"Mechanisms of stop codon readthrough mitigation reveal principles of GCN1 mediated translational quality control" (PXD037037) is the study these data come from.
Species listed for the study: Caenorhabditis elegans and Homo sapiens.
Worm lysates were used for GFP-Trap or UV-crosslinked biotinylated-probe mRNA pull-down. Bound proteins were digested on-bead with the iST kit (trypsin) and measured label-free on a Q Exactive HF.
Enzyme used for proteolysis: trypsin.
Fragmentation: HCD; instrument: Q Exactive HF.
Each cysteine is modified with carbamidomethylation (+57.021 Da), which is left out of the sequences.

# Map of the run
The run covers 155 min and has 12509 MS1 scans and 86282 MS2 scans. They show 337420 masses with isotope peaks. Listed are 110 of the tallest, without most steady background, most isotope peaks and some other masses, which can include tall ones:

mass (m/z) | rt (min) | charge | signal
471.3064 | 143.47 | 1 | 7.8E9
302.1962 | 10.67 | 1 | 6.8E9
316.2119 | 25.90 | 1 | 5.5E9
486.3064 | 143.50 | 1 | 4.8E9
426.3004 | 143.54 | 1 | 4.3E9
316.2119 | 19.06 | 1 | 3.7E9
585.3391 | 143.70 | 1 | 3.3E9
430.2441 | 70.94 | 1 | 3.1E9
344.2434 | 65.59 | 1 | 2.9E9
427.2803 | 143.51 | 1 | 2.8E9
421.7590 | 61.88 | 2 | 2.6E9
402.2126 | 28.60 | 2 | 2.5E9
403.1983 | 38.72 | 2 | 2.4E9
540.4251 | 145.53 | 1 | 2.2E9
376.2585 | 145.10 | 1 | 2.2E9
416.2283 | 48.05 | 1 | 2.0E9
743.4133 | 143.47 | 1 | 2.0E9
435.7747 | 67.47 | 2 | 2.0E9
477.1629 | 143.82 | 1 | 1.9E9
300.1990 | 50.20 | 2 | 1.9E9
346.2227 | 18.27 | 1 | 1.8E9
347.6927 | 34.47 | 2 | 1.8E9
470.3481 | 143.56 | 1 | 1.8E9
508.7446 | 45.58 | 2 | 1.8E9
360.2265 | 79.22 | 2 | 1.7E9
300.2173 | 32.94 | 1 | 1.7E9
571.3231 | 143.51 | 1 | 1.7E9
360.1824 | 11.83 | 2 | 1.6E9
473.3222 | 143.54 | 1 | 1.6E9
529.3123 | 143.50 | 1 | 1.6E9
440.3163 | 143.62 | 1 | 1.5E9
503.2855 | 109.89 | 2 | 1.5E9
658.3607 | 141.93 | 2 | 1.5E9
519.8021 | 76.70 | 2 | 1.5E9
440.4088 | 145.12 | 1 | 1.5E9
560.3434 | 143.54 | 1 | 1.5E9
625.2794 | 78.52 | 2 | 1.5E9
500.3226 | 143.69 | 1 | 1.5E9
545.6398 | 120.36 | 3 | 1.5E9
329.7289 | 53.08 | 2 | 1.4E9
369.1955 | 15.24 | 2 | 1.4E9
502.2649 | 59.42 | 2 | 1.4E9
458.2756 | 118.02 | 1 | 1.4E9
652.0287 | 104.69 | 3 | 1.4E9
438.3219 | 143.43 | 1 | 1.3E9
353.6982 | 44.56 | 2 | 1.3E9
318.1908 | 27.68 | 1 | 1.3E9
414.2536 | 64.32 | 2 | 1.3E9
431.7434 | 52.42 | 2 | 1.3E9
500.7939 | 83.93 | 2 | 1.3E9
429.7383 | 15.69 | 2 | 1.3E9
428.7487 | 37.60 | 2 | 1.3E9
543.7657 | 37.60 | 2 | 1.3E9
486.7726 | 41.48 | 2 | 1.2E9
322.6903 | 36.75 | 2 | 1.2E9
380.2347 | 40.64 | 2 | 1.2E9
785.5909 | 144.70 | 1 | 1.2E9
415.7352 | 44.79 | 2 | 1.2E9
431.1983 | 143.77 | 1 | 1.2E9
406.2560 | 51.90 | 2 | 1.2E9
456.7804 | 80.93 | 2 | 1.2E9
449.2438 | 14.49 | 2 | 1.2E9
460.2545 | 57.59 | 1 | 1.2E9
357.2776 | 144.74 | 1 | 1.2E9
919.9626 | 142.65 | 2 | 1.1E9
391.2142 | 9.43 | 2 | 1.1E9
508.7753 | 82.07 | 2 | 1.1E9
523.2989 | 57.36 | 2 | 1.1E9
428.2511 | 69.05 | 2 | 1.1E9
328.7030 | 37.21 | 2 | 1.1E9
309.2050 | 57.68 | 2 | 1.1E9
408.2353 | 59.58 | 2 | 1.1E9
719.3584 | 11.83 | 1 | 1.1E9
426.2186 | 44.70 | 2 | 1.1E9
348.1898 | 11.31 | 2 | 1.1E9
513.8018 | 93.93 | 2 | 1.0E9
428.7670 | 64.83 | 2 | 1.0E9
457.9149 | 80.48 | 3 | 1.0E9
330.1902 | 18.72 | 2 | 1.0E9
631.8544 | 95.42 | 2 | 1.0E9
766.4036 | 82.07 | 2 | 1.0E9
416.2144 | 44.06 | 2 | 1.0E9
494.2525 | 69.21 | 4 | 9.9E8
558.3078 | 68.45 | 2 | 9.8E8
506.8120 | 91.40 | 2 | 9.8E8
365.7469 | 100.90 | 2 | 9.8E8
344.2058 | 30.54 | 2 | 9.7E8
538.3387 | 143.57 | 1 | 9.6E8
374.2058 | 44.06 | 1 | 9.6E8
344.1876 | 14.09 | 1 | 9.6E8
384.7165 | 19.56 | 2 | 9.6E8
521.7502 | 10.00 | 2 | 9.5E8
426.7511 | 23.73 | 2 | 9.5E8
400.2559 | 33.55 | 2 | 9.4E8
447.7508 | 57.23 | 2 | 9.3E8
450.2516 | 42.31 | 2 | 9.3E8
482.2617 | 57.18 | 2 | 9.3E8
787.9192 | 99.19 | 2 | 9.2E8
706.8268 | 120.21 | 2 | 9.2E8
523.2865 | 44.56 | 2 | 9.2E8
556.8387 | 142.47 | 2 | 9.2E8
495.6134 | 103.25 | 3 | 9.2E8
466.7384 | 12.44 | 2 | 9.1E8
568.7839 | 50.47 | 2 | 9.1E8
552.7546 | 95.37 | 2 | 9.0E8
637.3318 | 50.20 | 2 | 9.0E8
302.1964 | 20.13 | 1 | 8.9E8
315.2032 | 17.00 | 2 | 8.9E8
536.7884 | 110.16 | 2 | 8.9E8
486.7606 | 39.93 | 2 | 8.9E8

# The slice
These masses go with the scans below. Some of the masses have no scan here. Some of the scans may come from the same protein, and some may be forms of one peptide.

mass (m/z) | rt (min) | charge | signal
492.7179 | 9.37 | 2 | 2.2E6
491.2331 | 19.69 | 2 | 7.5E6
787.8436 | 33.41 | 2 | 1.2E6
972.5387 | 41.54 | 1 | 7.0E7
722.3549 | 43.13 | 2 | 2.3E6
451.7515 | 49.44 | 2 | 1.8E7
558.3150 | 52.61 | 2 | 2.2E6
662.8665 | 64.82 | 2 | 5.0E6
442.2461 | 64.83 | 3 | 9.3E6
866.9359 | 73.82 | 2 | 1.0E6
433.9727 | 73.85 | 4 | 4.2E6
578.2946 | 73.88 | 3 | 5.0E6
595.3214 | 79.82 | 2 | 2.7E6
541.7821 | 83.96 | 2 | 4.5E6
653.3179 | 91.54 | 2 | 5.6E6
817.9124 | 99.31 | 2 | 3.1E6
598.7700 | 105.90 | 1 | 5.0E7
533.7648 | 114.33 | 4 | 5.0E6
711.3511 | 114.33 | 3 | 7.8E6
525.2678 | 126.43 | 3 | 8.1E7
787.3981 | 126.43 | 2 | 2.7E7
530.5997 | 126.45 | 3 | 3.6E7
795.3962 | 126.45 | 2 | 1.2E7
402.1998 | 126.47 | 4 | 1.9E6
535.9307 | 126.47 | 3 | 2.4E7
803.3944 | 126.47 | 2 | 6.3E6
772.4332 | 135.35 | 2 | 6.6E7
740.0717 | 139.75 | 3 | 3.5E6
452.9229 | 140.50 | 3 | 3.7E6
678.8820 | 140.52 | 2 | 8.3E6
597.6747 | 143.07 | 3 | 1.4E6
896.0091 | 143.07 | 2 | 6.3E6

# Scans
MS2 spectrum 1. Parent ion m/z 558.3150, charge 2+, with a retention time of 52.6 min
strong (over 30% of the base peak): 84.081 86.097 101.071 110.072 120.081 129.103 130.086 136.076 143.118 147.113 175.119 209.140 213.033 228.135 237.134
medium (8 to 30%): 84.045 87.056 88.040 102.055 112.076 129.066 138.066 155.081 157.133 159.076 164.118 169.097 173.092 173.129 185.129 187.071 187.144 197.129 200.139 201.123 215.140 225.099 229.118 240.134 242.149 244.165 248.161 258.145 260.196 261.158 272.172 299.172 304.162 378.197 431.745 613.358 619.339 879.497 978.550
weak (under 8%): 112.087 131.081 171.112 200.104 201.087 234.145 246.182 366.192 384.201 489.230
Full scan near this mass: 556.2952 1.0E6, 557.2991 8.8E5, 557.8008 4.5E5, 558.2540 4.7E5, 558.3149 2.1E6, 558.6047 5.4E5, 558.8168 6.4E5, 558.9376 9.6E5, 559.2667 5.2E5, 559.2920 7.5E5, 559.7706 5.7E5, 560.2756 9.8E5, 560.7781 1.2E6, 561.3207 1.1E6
Candidate: HVFILQSGSK (confidence 0.99)
Protein: Ribose-phosphate pyrophosphokinase N-terminal domain-containing protein (CELE_W04G3.5, Q23166)
Annotated peaks:
84.05,imm Q-NH3
84.08,imm K-NH3
86.10,imm L/I
101.07,imm Q
110.07,imm H
120.08,imm F
129.10,y1-H2O
130.09,y1-NH3
147.11,y1
209.14,a2
234.15,y2
237.13,b2
242.15,int LQ
261.16,int FI
366.19,b3-H2O
378.20,y4
384.20,b3
489.23,y5-NH3
619.34,y6
879.50,y8
978.55,y9

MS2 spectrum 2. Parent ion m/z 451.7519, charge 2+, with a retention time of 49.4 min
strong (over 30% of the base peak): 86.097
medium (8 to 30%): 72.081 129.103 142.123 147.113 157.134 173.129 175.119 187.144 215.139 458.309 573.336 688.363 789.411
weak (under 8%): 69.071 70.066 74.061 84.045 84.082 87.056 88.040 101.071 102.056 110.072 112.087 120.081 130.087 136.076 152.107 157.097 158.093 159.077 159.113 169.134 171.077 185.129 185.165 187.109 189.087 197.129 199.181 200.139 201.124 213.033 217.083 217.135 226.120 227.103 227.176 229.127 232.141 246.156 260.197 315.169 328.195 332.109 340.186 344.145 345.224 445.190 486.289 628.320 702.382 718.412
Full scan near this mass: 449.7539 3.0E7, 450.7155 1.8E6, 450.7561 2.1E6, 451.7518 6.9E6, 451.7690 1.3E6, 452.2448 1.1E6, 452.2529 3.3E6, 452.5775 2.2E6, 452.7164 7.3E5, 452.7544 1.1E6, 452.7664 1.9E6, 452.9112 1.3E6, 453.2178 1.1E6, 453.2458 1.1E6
Candidate: ITDDIVAR (confidence 0.99)
Protein: Proton-coupled zinc antiporter SLC30A9, mitochondrial (slc-30a9, Q3V5J4)
Annotated peaks:
72.08,imm V
74.06,imm T
86.10,imm L/I
88.04,imm D
112.09,imm R-NH3
158.09,y1-NH3
175.12,y1
187.14,a2
189.09,int TD-CO
197.13,b2-H2O
215.14,b2
217.08,int TD
229.13,y2-NH3
246.16,y2
328.20,y3-NH3
332.11,int TDD
344.15,int DDI
345.22,y3
445.19,b4
458.31,y4
573.34,y5
688.36,y6
789.41,y7

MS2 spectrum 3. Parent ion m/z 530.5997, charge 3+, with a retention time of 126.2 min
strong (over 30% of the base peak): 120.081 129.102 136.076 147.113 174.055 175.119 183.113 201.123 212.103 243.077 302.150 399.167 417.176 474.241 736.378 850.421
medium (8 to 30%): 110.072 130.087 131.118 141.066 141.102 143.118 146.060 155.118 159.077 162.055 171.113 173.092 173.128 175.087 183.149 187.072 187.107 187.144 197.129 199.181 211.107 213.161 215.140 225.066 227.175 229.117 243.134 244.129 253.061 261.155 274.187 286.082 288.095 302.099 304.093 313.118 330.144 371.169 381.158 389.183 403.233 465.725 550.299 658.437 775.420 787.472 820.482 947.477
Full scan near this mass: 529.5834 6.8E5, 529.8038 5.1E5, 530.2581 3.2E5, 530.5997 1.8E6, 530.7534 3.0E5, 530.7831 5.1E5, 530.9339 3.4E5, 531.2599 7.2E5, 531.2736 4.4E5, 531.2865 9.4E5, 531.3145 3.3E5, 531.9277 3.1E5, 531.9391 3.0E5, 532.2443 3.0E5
Candidate: EVADDAW[+15.9949]EELLRK (confidence 0.35)
Protein: Nematode cuticle collagen N-terminal domain-containing protein (col-106, Q8MXT6), if the peptide is right
Annotated peaks:
129.10,y1-H2O
130.09,y1-NH3
147.11,y1
201.12,a2
211.11,b2-H2O
229.12,b2
658.44,y5
787.47,y6

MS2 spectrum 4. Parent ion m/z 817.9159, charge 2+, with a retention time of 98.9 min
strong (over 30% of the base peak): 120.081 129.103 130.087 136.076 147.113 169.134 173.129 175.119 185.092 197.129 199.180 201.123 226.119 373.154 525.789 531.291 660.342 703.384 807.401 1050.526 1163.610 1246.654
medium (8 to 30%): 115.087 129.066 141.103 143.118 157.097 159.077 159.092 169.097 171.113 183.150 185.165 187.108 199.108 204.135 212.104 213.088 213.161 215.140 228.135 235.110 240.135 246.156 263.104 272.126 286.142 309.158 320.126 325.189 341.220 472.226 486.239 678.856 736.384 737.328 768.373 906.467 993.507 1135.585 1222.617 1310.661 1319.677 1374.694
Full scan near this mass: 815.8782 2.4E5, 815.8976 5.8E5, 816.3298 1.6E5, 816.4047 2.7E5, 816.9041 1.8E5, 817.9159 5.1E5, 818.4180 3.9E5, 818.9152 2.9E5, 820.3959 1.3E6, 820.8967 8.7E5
Candidate: VPQM[+15.9949]IGSVFEPTSAR (confidence 0.99)
Protein: Matrix non-peptidase homolog 1 (mnp-1, P46557)
Annotated peaks:
120.08,imm F
169.13,a2
175.12,y1
197.13,b2
246.16,y2
286.14,int PTS
325.19,b3
373.15,int PQM[+15.9949]
472.23,b4
486.24,int PQM[+15.9949]I
531.29,y5
660.34,y6
736.38,y14-CH4SO 2+
768.37,y14 2+
807.40,y7
906.47,y8
993.51,y9
1050.53,y10
1163.61,y11
1246.65,y12-CH4SO
1310.66,y12

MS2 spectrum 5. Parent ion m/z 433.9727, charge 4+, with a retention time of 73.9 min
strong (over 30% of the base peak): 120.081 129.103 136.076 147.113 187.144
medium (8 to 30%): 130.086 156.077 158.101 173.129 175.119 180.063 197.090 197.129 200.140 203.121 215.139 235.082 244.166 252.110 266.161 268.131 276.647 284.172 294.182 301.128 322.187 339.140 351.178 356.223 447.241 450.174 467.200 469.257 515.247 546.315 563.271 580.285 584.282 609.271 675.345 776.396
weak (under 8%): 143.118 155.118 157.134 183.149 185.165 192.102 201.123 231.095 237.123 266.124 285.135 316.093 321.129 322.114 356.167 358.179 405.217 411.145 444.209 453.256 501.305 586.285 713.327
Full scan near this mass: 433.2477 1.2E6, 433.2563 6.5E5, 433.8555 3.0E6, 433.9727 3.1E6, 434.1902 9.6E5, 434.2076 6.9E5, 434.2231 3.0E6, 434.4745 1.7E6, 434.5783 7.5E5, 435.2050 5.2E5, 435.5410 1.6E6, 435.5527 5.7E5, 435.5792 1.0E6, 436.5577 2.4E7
Candidate: SNHQLYTLTEVYHK (confidence 0.99)
Protein: Proton-coupled zinc antiporter SLC30A9, mitochondrial (slc-30a9, Q3V5J4)
Annotated peaks:
129.10,y1-H2O
130.09,y1-NH3
136.08,imm Y
147.11,y1
266.16,y2-H2O
284.17,y2
321.13,b3-H2O
322.11,b3-NH3
339.14,b3
405.22,int QLY
447.24,y3
450.17,b4-NH3
467.20,b4
580.29,b5
675.35,y5
776.40,y6

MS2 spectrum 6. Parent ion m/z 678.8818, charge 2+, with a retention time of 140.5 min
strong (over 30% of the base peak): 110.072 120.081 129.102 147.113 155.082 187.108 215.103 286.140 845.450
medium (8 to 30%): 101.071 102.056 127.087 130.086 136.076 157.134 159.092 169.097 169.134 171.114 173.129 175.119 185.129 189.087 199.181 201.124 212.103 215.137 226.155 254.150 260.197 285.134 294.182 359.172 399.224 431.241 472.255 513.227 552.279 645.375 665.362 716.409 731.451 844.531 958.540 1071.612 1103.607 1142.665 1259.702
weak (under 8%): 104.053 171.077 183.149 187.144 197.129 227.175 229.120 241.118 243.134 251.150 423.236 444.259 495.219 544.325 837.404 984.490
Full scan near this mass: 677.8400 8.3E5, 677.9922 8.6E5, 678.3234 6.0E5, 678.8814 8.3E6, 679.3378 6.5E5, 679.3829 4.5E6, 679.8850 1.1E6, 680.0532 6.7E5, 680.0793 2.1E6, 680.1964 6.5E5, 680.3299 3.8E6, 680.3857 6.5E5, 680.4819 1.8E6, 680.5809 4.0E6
Candidate: DVALIEATLHFK (confidence 0.99)
Protein: Signal recognition particle subunit SRP72 (srpa-72, P91240)
Annotated peaks:
102.06,imm E
110.07,imm H
120.08,imm F
129.10,y1-H2O
130.09,y1-NH3
147.11,y1
157.13,int AL-CO
171.11,int VA
185.13,int AL
187.11,a2
187.14,int TL-CO
197.13,int TL-H2O
199.18,int LI-CO
215.10,b2
215.14,int TL
227.18,int LI
243.13,int IE
251.15,int LH
285.13,int HF
286.14,b3
294.18,y2
399.22,b4
423.24,int ATLH
431.24,y3
544.33,y4
645.38,y5
716.41,y6
845.45,y7
958.54,y8
1071.61,y9
1142.67,y10

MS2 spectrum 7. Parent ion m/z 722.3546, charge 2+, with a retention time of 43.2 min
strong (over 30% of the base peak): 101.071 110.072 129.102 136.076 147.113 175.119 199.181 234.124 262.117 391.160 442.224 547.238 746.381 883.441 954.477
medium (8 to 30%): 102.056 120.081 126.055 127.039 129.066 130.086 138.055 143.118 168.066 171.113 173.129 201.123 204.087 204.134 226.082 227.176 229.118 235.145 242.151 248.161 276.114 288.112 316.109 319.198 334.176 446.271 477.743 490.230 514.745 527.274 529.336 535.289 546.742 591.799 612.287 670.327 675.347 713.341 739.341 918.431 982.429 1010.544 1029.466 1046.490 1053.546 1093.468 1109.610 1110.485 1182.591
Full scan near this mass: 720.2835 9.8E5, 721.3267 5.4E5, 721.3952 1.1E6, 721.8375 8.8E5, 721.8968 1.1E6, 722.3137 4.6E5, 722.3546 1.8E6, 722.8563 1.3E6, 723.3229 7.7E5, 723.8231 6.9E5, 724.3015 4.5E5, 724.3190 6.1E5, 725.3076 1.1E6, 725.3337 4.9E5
Candidate: NFEVAHGNEATVR (confidence 0.99)
Protein: Pre-mRNA-splicing factor SYF1 (syf-1, P91175)
Annotated peaks:
102.06,imm E
110.07,imm H
120.08,imm F
143.12,int VA-CO
171.11,int VA
173.13,int TV-CO
175.12,y1
201.12,int TV
229.12,int EV
234.12,a2
262.12,b2
391.16,b3
442.22,y8 2+
446.27,y4
477.74,y9 2+
490.23,b4
527.27,y10 2+
591.80,y11 2+
746.38,y7
883.44,y8
954.48,y9
1053.55,y10
1182.59,y11

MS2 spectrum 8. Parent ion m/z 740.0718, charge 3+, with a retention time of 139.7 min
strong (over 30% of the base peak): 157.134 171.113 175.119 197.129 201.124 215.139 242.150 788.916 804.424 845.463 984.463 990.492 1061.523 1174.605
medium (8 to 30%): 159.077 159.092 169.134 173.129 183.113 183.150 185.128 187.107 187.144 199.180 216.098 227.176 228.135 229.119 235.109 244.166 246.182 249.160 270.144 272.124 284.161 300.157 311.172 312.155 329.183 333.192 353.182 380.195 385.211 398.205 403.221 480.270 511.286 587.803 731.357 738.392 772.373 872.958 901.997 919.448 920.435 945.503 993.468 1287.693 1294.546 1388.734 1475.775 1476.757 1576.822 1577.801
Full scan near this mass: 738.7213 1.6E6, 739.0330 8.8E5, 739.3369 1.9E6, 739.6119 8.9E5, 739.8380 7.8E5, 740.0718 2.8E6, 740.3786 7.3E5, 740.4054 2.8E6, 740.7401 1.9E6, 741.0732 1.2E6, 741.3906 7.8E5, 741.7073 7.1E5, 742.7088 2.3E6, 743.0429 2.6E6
Candidate: LGASSLLTSTLIAADSRDEAVK (confidence 0.99)
Protein: Signal recognition particle subunit SRP72 (srpa-72, P91240)
Annotated peaks:
157.13,int IA-CO
159.08,int AS
171.11,b2
173.13,int SL-CO
183.11,int SL-H2O
185.13,int IA
187.14,int LT-CO
197.13,int LT-H2O
199.18,int LL-CO
201.12,int SL
215.14,int LT
216.10,int GAS
227.18,int LL
242.15,b3
246.18,y2
300.16,int EAV
311.17,b4-H2O
329.18,b4
398.21,b5-H2O
403.22,int LTST
511.29,b6-H2O
587.80,y11 2+
738.39,y14 2+
788.92,y15 2+
804.42,y7
845.46,y16 2+
902.00,y17 2+
919.45,y8
945.50,y18 2+
990.49,y9
1061.52,y10
1174.61,y11
1287.69,y12
1388.73,y13
1475.78,y14
1576.82,y15

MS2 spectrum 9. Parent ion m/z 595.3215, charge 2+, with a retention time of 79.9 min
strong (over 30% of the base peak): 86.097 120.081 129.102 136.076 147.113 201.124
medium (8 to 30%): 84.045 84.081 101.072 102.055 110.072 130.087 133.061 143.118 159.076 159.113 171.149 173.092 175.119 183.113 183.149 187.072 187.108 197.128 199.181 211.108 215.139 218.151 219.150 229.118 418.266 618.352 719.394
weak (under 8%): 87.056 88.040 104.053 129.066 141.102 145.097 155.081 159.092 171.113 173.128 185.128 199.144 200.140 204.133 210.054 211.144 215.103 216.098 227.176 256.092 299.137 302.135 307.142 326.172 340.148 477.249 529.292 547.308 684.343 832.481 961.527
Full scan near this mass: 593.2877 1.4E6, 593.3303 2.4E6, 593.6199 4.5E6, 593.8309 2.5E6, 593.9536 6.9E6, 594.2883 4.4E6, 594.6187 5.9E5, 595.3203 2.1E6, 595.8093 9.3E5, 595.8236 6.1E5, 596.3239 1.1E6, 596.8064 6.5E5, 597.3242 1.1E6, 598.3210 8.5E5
Candidate: EVEITAESLAK (confidence 0.99)
Protein: WD_REPEATS_REGION domain-containing protein (swd-2.2, Q18403)
Annotated peaks:
84.05,imm E-H2O
84.08,imm K-NH3
86.10,imm L/I
102.06,a1
129.10,y1-H2O
130.09,y1-NH3
147.11,y1
200.14,y2-H2O
201.12,a2
211.11,b2-H2O
218.15,y2
229.12,b2
302.14,int TAE
340.15,b3-H2O
418.27,y4
529.29,y5-H2O
547.31,y5
618.35,y6
719.39,y7
832.48,y8
961.53,y9

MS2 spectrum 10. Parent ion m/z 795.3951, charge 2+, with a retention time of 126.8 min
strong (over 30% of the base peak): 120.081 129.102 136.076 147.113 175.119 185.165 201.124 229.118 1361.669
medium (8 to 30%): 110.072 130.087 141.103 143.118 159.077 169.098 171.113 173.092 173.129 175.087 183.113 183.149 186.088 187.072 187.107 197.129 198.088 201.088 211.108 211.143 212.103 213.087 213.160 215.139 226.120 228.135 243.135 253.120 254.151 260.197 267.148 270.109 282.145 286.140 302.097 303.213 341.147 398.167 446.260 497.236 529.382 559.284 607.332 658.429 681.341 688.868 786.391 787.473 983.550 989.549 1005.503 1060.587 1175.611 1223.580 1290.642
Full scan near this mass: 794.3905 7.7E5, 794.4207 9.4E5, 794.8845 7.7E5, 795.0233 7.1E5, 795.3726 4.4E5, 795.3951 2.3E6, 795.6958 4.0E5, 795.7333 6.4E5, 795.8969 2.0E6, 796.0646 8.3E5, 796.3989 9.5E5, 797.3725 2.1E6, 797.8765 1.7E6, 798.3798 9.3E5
Candidate: EVADDAW[+15.9949]EELLRK (confidence 0.90)
Protein: Nematode cuticle collagen N-terminal domain-containing protein (col-106, Q8MXT6)
Annotated peaks:
129.10,y1-H2O
130.09,y1-NH3
147.11,y1
201.12,a2
211.11,b2-H2O
229.12,b2
282.15,b3-H2O
286.14,int VAD
302.10,int ADD
303.21,y2
529.38,y4
658.43,y5
681.34,y11 2+
786.39,precursor-H2O 2+
787.47,y6
989.55,y7
1060.59,y8
1175.61,y9
1290.64,y10
1361.67,y11

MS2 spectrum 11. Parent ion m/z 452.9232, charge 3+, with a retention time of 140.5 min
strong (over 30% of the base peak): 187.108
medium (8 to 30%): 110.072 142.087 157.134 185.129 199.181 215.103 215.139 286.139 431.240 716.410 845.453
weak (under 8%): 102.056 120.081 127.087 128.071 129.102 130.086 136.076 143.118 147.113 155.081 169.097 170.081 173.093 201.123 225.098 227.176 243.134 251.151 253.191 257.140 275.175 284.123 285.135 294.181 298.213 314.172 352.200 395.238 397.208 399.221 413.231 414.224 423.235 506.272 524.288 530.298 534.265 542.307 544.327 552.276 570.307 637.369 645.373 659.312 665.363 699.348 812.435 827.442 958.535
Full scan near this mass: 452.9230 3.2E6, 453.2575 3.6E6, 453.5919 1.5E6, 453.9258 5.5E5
The same neutral mass as scan 6, in a different charge state and at about the same time. The peaks in common include scan 6's y1, y2, y3, y4, y5, y6, y7 and y8.
Candidate: DVALIEATLHFK (confidence 0.99)
Protein: Signal recognition particle subunit SRP72 (srpa-72, P91240)
Annotated peaks:
102.06,imm E
110.07,imm H
120.08,imm F
129.10,y1-H2O
130.09,y1-NH3
147.11,y1
155.08,int AT-H2O
157.13,int AL-CO
173.09,int AT
185.13,int AL
187.11,a2
199.18,int LI-CO
215.10,b2
215.14,int TL
227.18,int LI
243.13,int IE
251.15,int LH
257.14,int HF-CO
285.14,int HF
286.14,b3
294.18,y2
298.21,int ALI
314.17,int IEA
352.20,int TLH
399.22,b4
413.23,y3-H2O
414.22,y7-H2O 2+
423.24,int ATLH
431.24,y3
544.33,y4
645.37,y5
716.41,y6
827.44,y7-H2O
845.45,y7
958.54,y8

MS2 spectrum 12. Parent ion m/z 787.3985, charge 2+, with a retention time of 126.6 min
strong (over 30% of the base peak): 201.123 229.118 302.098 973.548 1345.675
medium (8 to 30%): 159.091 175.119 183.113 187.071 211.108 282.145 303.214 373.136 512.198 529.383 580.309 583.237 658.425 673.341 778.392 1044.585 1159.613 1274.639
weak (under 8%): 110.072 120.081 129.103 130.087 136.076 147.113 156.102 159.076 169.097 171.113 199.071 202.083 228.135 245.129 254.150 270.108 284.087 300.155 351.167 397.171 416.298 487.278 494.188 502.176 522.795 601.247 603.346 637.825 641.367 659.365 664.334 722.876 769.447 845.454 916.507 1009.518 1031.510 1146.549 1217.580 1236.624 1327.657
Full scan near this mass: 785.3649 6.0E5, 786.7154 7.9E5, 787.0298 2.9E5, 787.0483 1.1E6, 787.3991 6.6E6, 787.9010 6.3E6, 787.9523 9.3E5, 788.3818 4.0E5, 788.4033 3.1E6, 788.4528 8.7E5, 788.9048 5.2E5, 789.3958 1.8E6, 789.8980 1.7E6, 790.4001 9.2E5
Against scan 10, this peptide measures about 15.99 Da lighter. The peaks in common include that scan's b2, y1, y2, y4 and y5. Shifted by that mass: that scan's y7 to 973.55, y8 to 1044.59, y9 to 1159.61, y10 to 1274.64, y11 to 1345.68.
Candidate: EVADDAWEELLRK (confidence 0.99)
Protein: Nematode cuticle collagen N-terminal domain-containing protein (col-106, Q8MXT6)
Annotated peaks:
129.10,y1-H2O
130.09,y1-NH3
147.11,y1
159.08,int AD-CO
159.09,imm W
171.11,int VA
187.07,int AD
201.12,a2
211.11,b2-H2O
229.12,b2
282.15,b3-H2O
300.16,b3
302.10,int ADD
303.21,y2
373.14,int ADDA
397.17,b4-H2O
416.30,y3
487.28,y7 2+
512.20,b5-H2O
522.80,y8 2+
529.38,y4
580.31,y9 2+
583.24,b6-H2O
601.25,b6
637.83,y10 2+
658.43,y5
664.33,y11-H2O 2+
673.34,y11 2+
722.88,y12 2+
778.39,precursor-H2O 2+
973.55,y7
1044.59,y8
1159.61,y9
1274.64,y10
1327.66,y11-H2O
1345.68,y11

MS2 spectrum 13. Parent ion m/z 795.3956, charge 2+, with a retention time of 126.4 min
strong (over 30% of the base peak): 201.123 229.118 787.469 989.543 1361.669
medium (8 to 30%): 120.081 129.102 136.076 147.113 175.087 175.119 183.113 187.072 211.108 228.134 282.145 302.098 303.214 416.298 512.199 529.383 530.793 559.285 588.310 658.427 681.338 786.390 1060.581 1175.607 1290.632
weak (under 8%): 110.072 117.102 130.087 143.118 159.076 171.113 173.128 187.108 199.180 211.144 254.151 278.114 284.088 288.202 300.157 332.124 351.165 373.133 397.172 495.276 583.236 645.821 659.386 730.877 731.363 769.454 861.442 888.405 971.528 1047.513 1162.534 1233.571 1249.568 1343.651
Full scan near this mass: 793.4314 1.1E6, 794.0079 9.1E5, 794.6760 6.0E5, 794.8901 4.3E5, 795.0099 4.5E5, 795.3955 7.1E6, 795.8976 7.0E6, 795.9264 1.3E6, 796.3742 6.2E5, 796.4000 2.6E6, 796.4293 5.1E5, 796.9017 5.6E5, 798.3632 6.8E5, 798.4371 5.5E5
Same precursor as scan 10 and at about the same time. The peaks in common include that scan's y5, y6, y7, y8, y9, y10, y11 and y11 2+.
Candidate: EVADDAW[+15.9949]EELLRK (confidence 0.90)
Protein: Nematode cuticle collagen N-terminal domain-containing protein (col-106, Q8MXT6)
Annotated peaks:
129.10,y1-H2O
130.09,y1-NH3
143.12,int VA-CO
147.11,y1
159.08,int AD-CO
171.11,int VA
187.07,int AD
201.12,a2
211.11,b2-H2O
229.12,b2
282.15,b3-H2O
300.16,b3
302.10,int ADD
303.21,y2
332.12,int W[+15.9949]E
373.13,int ADDA
397.17,b4-H2O
416.30,y3
495.28,y7 2+
512.20,b5-H2O
529.38,y4
530.79,y8 2+
583.24,b6-H2O
588.31,y9 2+
645.82,y10 2+
658.43,y5
681.34,y11 2+
730.88,y12 2+
769.45,y6-H2O
786.39,precursor-H2O 2+
787.47,y6
971.53,y7-H2O
989.54,y7
1060.58,y8
1175.61,y9
1290.63,y10
1343.65,y11-H2O
1361.67,y11

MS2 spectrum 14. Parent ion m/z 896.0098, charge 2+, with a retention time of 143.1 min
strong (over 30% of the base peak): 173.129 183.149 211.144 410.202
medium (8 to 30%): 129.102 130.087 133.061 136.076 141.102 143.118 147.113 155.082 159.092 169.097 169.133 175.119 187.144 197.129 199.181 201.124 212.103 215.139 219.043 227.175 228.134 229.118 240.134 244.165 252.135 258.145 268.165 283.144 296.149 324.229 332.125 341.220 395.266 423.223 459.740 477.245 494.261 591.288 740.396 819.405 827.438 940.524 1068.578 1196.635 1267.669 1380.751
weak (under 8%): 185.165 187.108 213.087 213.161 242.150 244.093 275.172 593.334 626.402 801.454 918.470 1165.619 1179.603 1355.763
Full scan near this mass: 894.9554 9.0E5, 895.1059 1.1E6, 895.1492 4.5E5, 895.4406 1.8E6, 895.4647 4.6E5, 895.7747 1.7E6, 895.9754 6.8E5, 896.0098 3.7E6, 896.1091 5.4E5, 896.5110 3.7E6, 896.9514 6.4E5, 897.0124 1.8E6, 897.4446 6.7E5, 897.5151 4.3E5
Candidate: TVPLIAQQLSFVAFEK (confidence 0.99)
Protein: Matrix non-peptidase homolog 1 (mnp-1, P46557)
Annotated peaks:
129.10,y1-H2O
130.09,y1-NH3
147.11,y1
173.13,a2
201.12,b2
258.15,y2-H2O
324.23,int PLI
395.27,int PLIA
423.22,y3
494.26,y4
593.33,y5
740.40,y6
827.44,y7
940.52,y8
1068.58,y9
1179.60,y10-NH3
1196.64,y10
1267.67,y11
1380.75,y12

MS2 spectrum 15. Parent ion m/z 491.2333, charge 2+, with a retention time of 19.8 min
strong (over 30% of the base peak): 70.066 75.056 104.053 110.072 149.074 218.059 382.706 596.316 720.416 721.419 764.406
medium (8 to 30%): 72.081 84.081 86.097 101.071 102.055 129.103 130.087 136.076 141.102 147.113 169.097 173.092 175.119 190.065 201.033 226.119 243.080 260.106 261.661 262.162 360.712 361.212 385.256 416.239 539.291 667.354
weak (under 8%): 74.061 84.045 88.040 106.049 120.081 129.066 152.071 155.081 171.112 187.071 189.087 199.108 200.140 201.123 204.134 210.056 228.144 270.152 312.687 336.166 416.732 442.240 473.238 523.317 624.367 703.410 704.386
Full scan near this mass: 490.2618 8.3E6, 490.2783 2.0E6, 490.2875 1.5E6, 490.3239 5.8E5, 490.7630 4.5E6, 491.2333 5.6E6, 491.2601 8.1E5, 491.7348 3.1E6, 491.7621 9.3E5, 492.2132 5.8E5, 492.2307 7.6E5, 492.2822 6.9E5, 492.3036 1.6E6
Candidate: GCPAGPP[+15.9949]GPR (confidence 0.70)
Protein: Nematode cuticle collagen N-terminal domain-containing protein (col-106, Q8MXT6), if the peptide is right
Annotated peaks:
70.07,imm P
175.12,y1
190.07,a2
218.06,b2
226.12,int PAG
270.15,y5 2+
382.71,y8 2+
442.24,y4
539.29,y5
596.32,y6
667.35,y7
764.41,y8

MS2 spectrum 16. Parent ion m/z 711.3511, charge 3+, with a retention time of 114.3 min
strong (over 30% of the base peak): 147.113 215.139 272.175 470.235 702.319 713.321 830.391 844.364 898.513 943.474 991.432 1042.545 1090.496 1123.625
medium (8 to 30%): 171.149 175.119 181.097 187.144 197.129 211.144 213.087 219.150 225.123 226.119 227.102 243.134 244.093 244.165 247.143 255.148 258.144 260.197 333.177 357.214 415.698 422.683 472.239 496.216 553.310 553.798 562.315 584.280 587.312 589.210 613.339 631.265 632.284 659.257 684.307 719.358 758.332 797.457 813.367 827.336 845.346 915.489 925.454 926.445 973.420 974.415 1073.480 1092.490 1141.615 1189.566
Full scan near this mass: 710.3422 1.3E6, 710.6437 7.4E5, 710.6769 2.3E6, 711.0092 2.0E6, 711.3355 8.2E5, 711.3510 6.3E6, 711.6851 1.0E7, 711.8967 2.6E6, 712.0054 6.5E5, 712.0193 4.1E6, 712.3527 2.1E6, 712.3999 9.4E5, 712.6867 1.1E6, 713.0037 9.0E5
Candidate: KIDTEDQLVVFMENHGEK (confidence 0.99)
Protein: Proton-coupled zinc antiporter SLC30A9, mitochondrial (slc-30a9, Q3V5J4)
Annotated peaks:
147.11,y1
219.15,int VF-CO
244.09,int DQ
247.14,int VF
258.14,y2-H2O
333.18,y3
357.21,b3
415.70,b7 2+
422.68,y7 2+
470.24,y4
472.24,b8 2+
496.22,y8 2+
584.28,y5
587.31,b5
713.32,y6
813.37,b7-NH3
827.34,y7-NH3
830.39,b7
844.36,y7
925.45,b8-H2O
926.45,b8-NH3
943.47,b8
973.42,y8-H2O
974.42,y8-NH3
991.43,y8
1042.55,b9
1073.48,y9-NH3
1090.50,y9
1141.62,b10
1189.57,y10

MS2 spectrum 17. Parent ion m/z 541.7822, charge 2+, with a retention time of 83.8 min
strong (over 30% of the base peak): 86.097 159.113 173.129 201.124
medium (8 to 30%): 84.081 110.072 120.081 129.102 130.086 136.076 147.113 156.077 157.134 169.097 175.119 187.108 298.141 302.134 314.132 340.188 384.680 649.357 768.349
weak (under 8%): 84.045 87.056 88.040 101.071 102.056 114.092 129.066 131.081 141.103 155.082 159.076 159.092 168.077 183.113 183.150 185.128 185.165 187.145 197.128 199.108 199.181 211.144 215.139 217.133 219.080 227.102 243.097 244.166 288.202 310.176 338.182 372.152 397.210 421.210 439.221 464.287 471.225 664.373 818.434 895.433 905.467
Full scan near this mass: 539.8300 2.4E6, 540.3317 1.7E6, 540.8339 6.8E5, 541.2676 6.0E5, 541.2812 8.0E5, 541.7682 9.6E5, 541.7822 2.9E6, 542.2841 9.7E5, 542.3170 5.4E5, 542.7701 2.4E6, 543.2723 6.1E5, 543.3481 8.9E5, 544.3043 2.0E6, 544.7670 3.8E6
Candidate: LSAM[+15.9949]AEFGLK (confidence 0.90)
Protein: Proton-coupled zinc antiporter SLC30A9, mitochondrial (slc-30a9, Q3V5J4)
Annotated peaks:
84.05,imm E-H2O
84.08,imm K-NH3
86.10,imm L/I
102.06,imm E
120.08,imm F
129.10,y1-H2O
130.09,y1-NH3
147.11,y1
173.13,a2
183.11,b2-H2O
201.12,b2
244.17,a3
464.29,y4
664.37,y6
905.47,y9-CH4SO

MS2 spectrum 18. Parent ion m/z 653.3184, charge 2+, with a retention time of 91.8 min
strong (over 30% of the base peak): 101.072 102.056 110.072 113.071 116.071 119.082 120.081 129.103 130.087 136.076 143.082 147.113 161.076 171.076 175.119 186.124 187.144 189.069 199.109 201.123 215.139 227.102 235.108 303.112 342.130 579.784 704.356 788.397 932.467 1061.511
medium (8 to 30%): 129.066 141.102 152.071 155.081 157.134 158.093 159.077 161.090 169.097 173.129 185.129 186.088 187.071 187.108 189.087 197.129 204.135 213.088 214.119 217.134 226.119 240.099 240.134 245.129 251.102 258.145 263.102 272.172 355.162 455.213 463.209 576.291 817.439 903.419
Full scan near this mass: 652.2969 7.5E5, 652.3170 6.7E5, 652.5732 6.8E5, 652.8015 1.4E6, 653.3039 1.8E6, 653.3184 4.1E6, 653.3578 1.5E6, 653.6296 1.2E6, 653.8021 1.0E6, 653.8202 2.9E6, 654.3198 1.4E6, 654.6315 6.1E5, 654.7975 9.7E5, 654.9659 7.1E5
Candidate: FPEDLQLQCR (confidence 0.99)
Protein: Signal recognition particle subunit SRP72 (srpa-72, P91240)
Annotated peaks:
101.07,imm Q
102.06,imm E
120.08,imm F
158.09,y1-NH3
175.12,y1
217.13,a2
245.13,b2
463.21,y3
576.29,y4
579.78,y9 2+
704.36,y5
817.44,y6
932.47,y7
1061.51,y8

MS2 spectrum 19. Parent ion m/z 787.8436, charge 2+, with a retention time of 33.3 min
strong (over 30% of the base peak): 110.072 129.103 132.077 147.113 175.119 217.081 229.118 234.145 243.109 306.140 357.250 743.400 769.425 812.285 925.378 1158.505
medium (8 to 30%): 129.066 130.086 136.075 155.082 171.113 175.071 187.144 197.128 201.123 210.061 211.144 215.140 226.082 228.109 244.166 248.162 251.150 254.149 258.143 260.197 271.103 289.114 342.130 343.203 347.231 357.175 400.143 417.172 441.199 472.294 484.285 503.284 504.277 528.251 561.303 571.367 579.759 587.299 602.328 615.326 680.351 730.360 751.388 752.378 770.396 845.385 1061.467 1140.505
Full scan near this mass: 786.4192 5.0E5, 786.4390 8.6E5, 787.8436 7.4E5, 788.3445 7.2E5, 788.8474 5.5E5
Candidate: SSNQPTDDDMHISK (confidence 0.99)
Protein: Proton-coupled zinc antiporter SLC30A9, mitochondrial (slc-30a9, Q3V5J4)
Annotated peaks:
110.07,imm H
129.10,y1-H2O
130.09,y1-NH3
147.11,y1
175.07,b2
234.15,y2
271.10,b3-H2O
289.11,b3
347.23,y3
400.14,b4-NH3
417.17,b4
484.29,y4
579.76,y10 2+
615.33,y5
730.36,y6
845.39,y7
1061.47,y9
1140.51,y10-H2O
1158.51,y10

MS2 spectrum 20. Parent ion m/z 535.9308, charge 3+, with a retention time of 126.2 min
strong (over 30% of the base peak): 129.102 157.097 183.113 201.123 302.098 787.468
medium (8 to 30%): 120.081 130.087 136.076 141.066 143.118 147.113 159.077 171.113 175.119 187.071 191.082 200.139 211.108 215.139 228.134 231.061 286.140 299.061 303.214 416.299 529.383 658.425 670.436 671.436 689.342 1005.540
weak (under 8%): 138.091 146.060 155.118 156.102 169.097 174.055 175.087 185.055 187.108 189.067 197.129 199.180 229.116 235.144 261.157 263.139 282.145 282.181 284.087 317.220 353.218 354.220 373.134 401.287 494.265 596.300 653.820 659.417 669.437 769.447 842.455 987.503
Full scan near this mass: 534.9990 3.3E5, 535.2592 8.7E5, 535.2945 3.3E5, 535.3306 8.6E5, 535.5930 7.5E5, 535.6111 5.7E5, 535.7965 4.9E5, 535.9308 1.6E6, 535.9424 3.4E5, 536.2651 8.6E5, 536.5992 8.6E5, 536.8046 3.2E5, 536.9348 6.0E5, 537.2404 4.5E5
Compared with scan 12, this peptide measures about 31.99 Da heavier. Shared peaks include that scan's b2, y1, y2, y3, y4 and y5. Moved by the same mass, divided by the ion's charge: that scan's y7 to 1005.54, y9 2+ to 596.30, y10 2+ to 653.82, y11 2+ to 689.34.
Candidate: EVADDAW[+31.9898]EELLRK (confidence 0.90)
Protein: Nematode cuticle collagen N-terminal domain-containing protein (col-106, Q8MXT6)
Annotated peaks:
129.10,y1-H2O
130.09,y1-NH3
147.11,y1
200.14,y3-NH3 2+
201.12,a2
211.11,b2-H2O
229.12,b2
282.15,b3-H2O
286.14,int VAD
302.10,int ADD
303.21,y2
373.13,int ADDA
416.30,y3
494.27,y7-H2O 2+
529.38,y4
596.30,y9 2+
653.82,y10 2+
658.43,y5
689.34,y11 2+
787.47,y6
1005.54,y7

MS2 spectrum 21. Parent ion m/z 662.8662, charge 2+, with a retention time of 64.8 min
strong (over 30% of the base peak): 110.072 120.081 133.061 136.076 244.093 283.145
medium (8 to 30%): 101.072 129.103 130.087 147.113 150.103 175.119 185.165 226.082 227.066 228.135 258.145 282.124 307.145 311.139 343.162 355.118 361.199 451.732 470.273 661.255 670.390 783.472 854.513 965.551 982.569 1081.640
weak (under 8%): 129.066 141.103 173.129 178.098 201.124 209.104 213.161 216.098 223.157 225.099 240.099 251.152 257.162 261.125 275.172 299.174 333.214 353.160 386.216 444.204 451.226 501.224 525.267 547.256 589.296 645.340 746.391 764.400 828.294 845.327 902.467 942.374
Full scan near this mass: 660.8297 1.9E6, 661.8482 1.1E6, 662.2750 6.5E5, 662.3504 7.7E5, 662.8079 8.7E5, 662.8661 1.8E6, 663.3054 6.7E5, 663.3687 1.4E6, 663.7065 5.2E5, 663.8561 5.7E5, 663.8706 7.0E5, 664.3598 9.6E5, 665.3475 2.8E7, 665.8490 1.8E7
Candidate: DQVQAISLHSVK (confidence 0.99)
Protein: Matrix non-peptidase homolog 1 (mnp-1, P46557)
Annotated peaks:
101.07,imm Q
110.07,imm H
129.10,y1-H2O
130.09,y1-NH3
147.11,y1
216.10,a2
226.08,b2-H2O
227.07,b2-NH3
244.09,b2
299.17,int VQA
333.21,y3
343.16,b3
470.27,y4
670.39,y6
783.47,y7
854.51,y8
965.55,y9-NH3
982.57,y9
1081.64,y10

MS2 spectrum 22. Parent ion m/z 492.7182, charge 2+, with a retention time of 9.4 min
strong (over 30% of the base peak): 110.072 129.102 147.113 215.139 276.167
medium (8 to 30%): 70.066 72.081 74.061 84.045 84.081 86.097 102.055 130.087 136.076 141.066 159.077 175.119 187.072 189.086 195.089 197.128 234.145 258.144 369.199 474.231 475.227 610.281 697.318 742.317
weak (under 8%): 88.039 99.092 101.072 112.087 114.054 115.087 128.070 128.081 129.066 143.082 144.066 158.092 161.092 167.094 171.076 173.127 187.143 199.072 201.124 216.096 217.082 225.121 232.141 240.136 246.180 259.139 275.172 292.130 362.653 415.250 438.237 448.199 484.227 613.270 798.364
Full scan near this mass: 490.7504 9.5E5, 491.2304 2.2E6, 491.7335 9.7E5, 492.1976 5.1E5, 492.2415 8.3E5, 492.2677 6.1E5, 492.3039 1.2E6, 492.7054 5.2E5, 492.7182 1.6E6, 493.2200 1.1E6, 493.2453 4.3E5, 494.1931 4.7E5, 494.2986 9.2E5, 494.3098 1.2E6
Candidate: ADTSGDYQK (confidence 0.99)
Protein: Signal recognition particle subunit SRP72 (srpa-72, P91240)
Annotated peaks:
74.06,imm T
84.05,imm Q-NH3
84.08,imm K-NH3
88.04,imm D
101.07,imm Q
129.10,y1-H2O
130.09,y1-NH3
136.08,imm Y
147.11,y1
159.08,a2
187.07,b2
258.14,y2-NH3
275.17,y2
438.24,y3
448.20,y8-H2O 2+
610.28,y5
697.32,y6
798.36,y7

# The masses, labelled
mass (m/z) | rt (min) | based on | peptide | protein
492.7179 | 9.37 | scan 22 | ADTSGDYQK | srpa-72
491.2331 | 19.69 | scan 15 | GCPAGPP[+15.9949]GPR (uncertain) | col-106, if the peptide is right
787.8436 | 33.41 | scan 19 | SSNQPTDDDMHISK | slc-30a9
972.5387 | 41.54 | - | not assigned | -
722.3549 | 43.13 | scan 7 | NFEVAHGNEATVR | syf-1
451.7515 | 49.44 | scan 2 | ITDDIVAR | slc-30a9
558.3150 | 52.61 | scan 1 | HVFILQSGSK | Ribose-phosphate pyrophosphokinase N-terminal domain-containing protein (Q23166)
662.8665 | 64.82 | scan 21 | DQVQAISLHSVK | mnp-1
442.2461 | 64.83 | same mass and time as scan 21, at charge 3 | DQVQAISLHSVK | mnp-1
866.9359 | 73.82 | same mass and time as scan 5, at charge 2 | SNHQLYTLTEVYHK | slc-30a9
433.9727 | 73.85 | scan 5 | SNHQLYTLTEVYHK | slc-30a9
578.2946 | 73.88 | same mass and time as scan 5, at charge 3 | SNHQLYTLTEVYHK | slc-30a9
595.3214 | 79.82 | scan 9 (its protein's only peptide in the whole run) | EVEITAESLAK | swd-2.2 (rests on one peptide)
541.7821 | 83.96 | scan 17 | LSAM[+15.9949]AEFGLK | slc-30a9
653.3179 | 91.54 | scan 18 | FPEDLQLQCR | srpa-72
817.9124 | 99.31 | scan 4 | VPQM[+15.9949]IGSVFEPTSAR | mnp-1
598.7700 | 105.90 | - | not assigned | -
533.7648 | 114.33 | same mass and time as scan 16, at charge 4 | KIDTEDQLVVFMENHGEK | slc-30a9
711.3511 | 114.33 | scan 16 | KIDTEDQLVVFMENHGEK | slc-30a9
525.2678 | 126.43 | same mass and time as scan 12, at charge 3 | EVADDAWEELLRK | col-106
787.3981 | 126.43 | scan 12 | EVADDAWEELLRK | col-106
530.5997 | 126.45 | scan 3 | EVADDAW[+15.9949]EELLRK (only a guess) | col-106, if the peptide is right
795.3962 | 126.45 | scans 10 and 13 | EVADDAW[+15.9949]EELLRK | col-106
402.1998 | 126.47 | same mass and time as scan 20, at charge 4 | EVADDAW[+31.9898]EELLRK | col-106
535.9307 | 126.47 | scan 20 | EVADDAW[+31.9898]EELLRK | col-106
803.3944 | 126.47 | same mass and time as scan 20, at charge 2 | EVADDAW[+31.9898]EELLRK | col-106
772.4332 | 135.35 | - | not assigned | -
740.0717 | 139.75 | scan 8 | LGASSLLTSTLIAADSRDEAVK | srpa-72
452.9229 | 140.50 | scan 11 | DVALIEATLHFK | srpa-72
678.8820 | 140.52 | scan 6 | DVALIEATLHFK | srpa-72
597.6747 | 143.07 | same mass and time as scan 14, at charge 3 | TVPLIAQQLSFVAFEK | mnp-1
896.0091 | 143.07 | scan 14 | TVPLIAQQLSFVAFEK | mnp-1

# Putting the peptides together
- Scans 2, 5, 16, 17 and 19: 5 peptides of Proton-coupled zinc antiporter SLC30A9, mitochondrial (slc-30a9, Q3V5J4). These scans cover residues 31-44, 71-80, 103-116, 384-391 and 447-464 of its 495 residues.
- Scans 4, 14 and 21: 3 peptides of Matrix non-peptidase homolog 1 (mnp-1, P46557). These scans cover residues 206-217, 291-305 and 353-368 of its 781 residues.
- Scans 6, 8, 11, 18 and 22: 4 peptides of Signal recognition particle subunit SRP72 (srpa-72, P91240). These scans cover residues 19-27, 332-343, 391-412 and 459-468 of its 635 residues.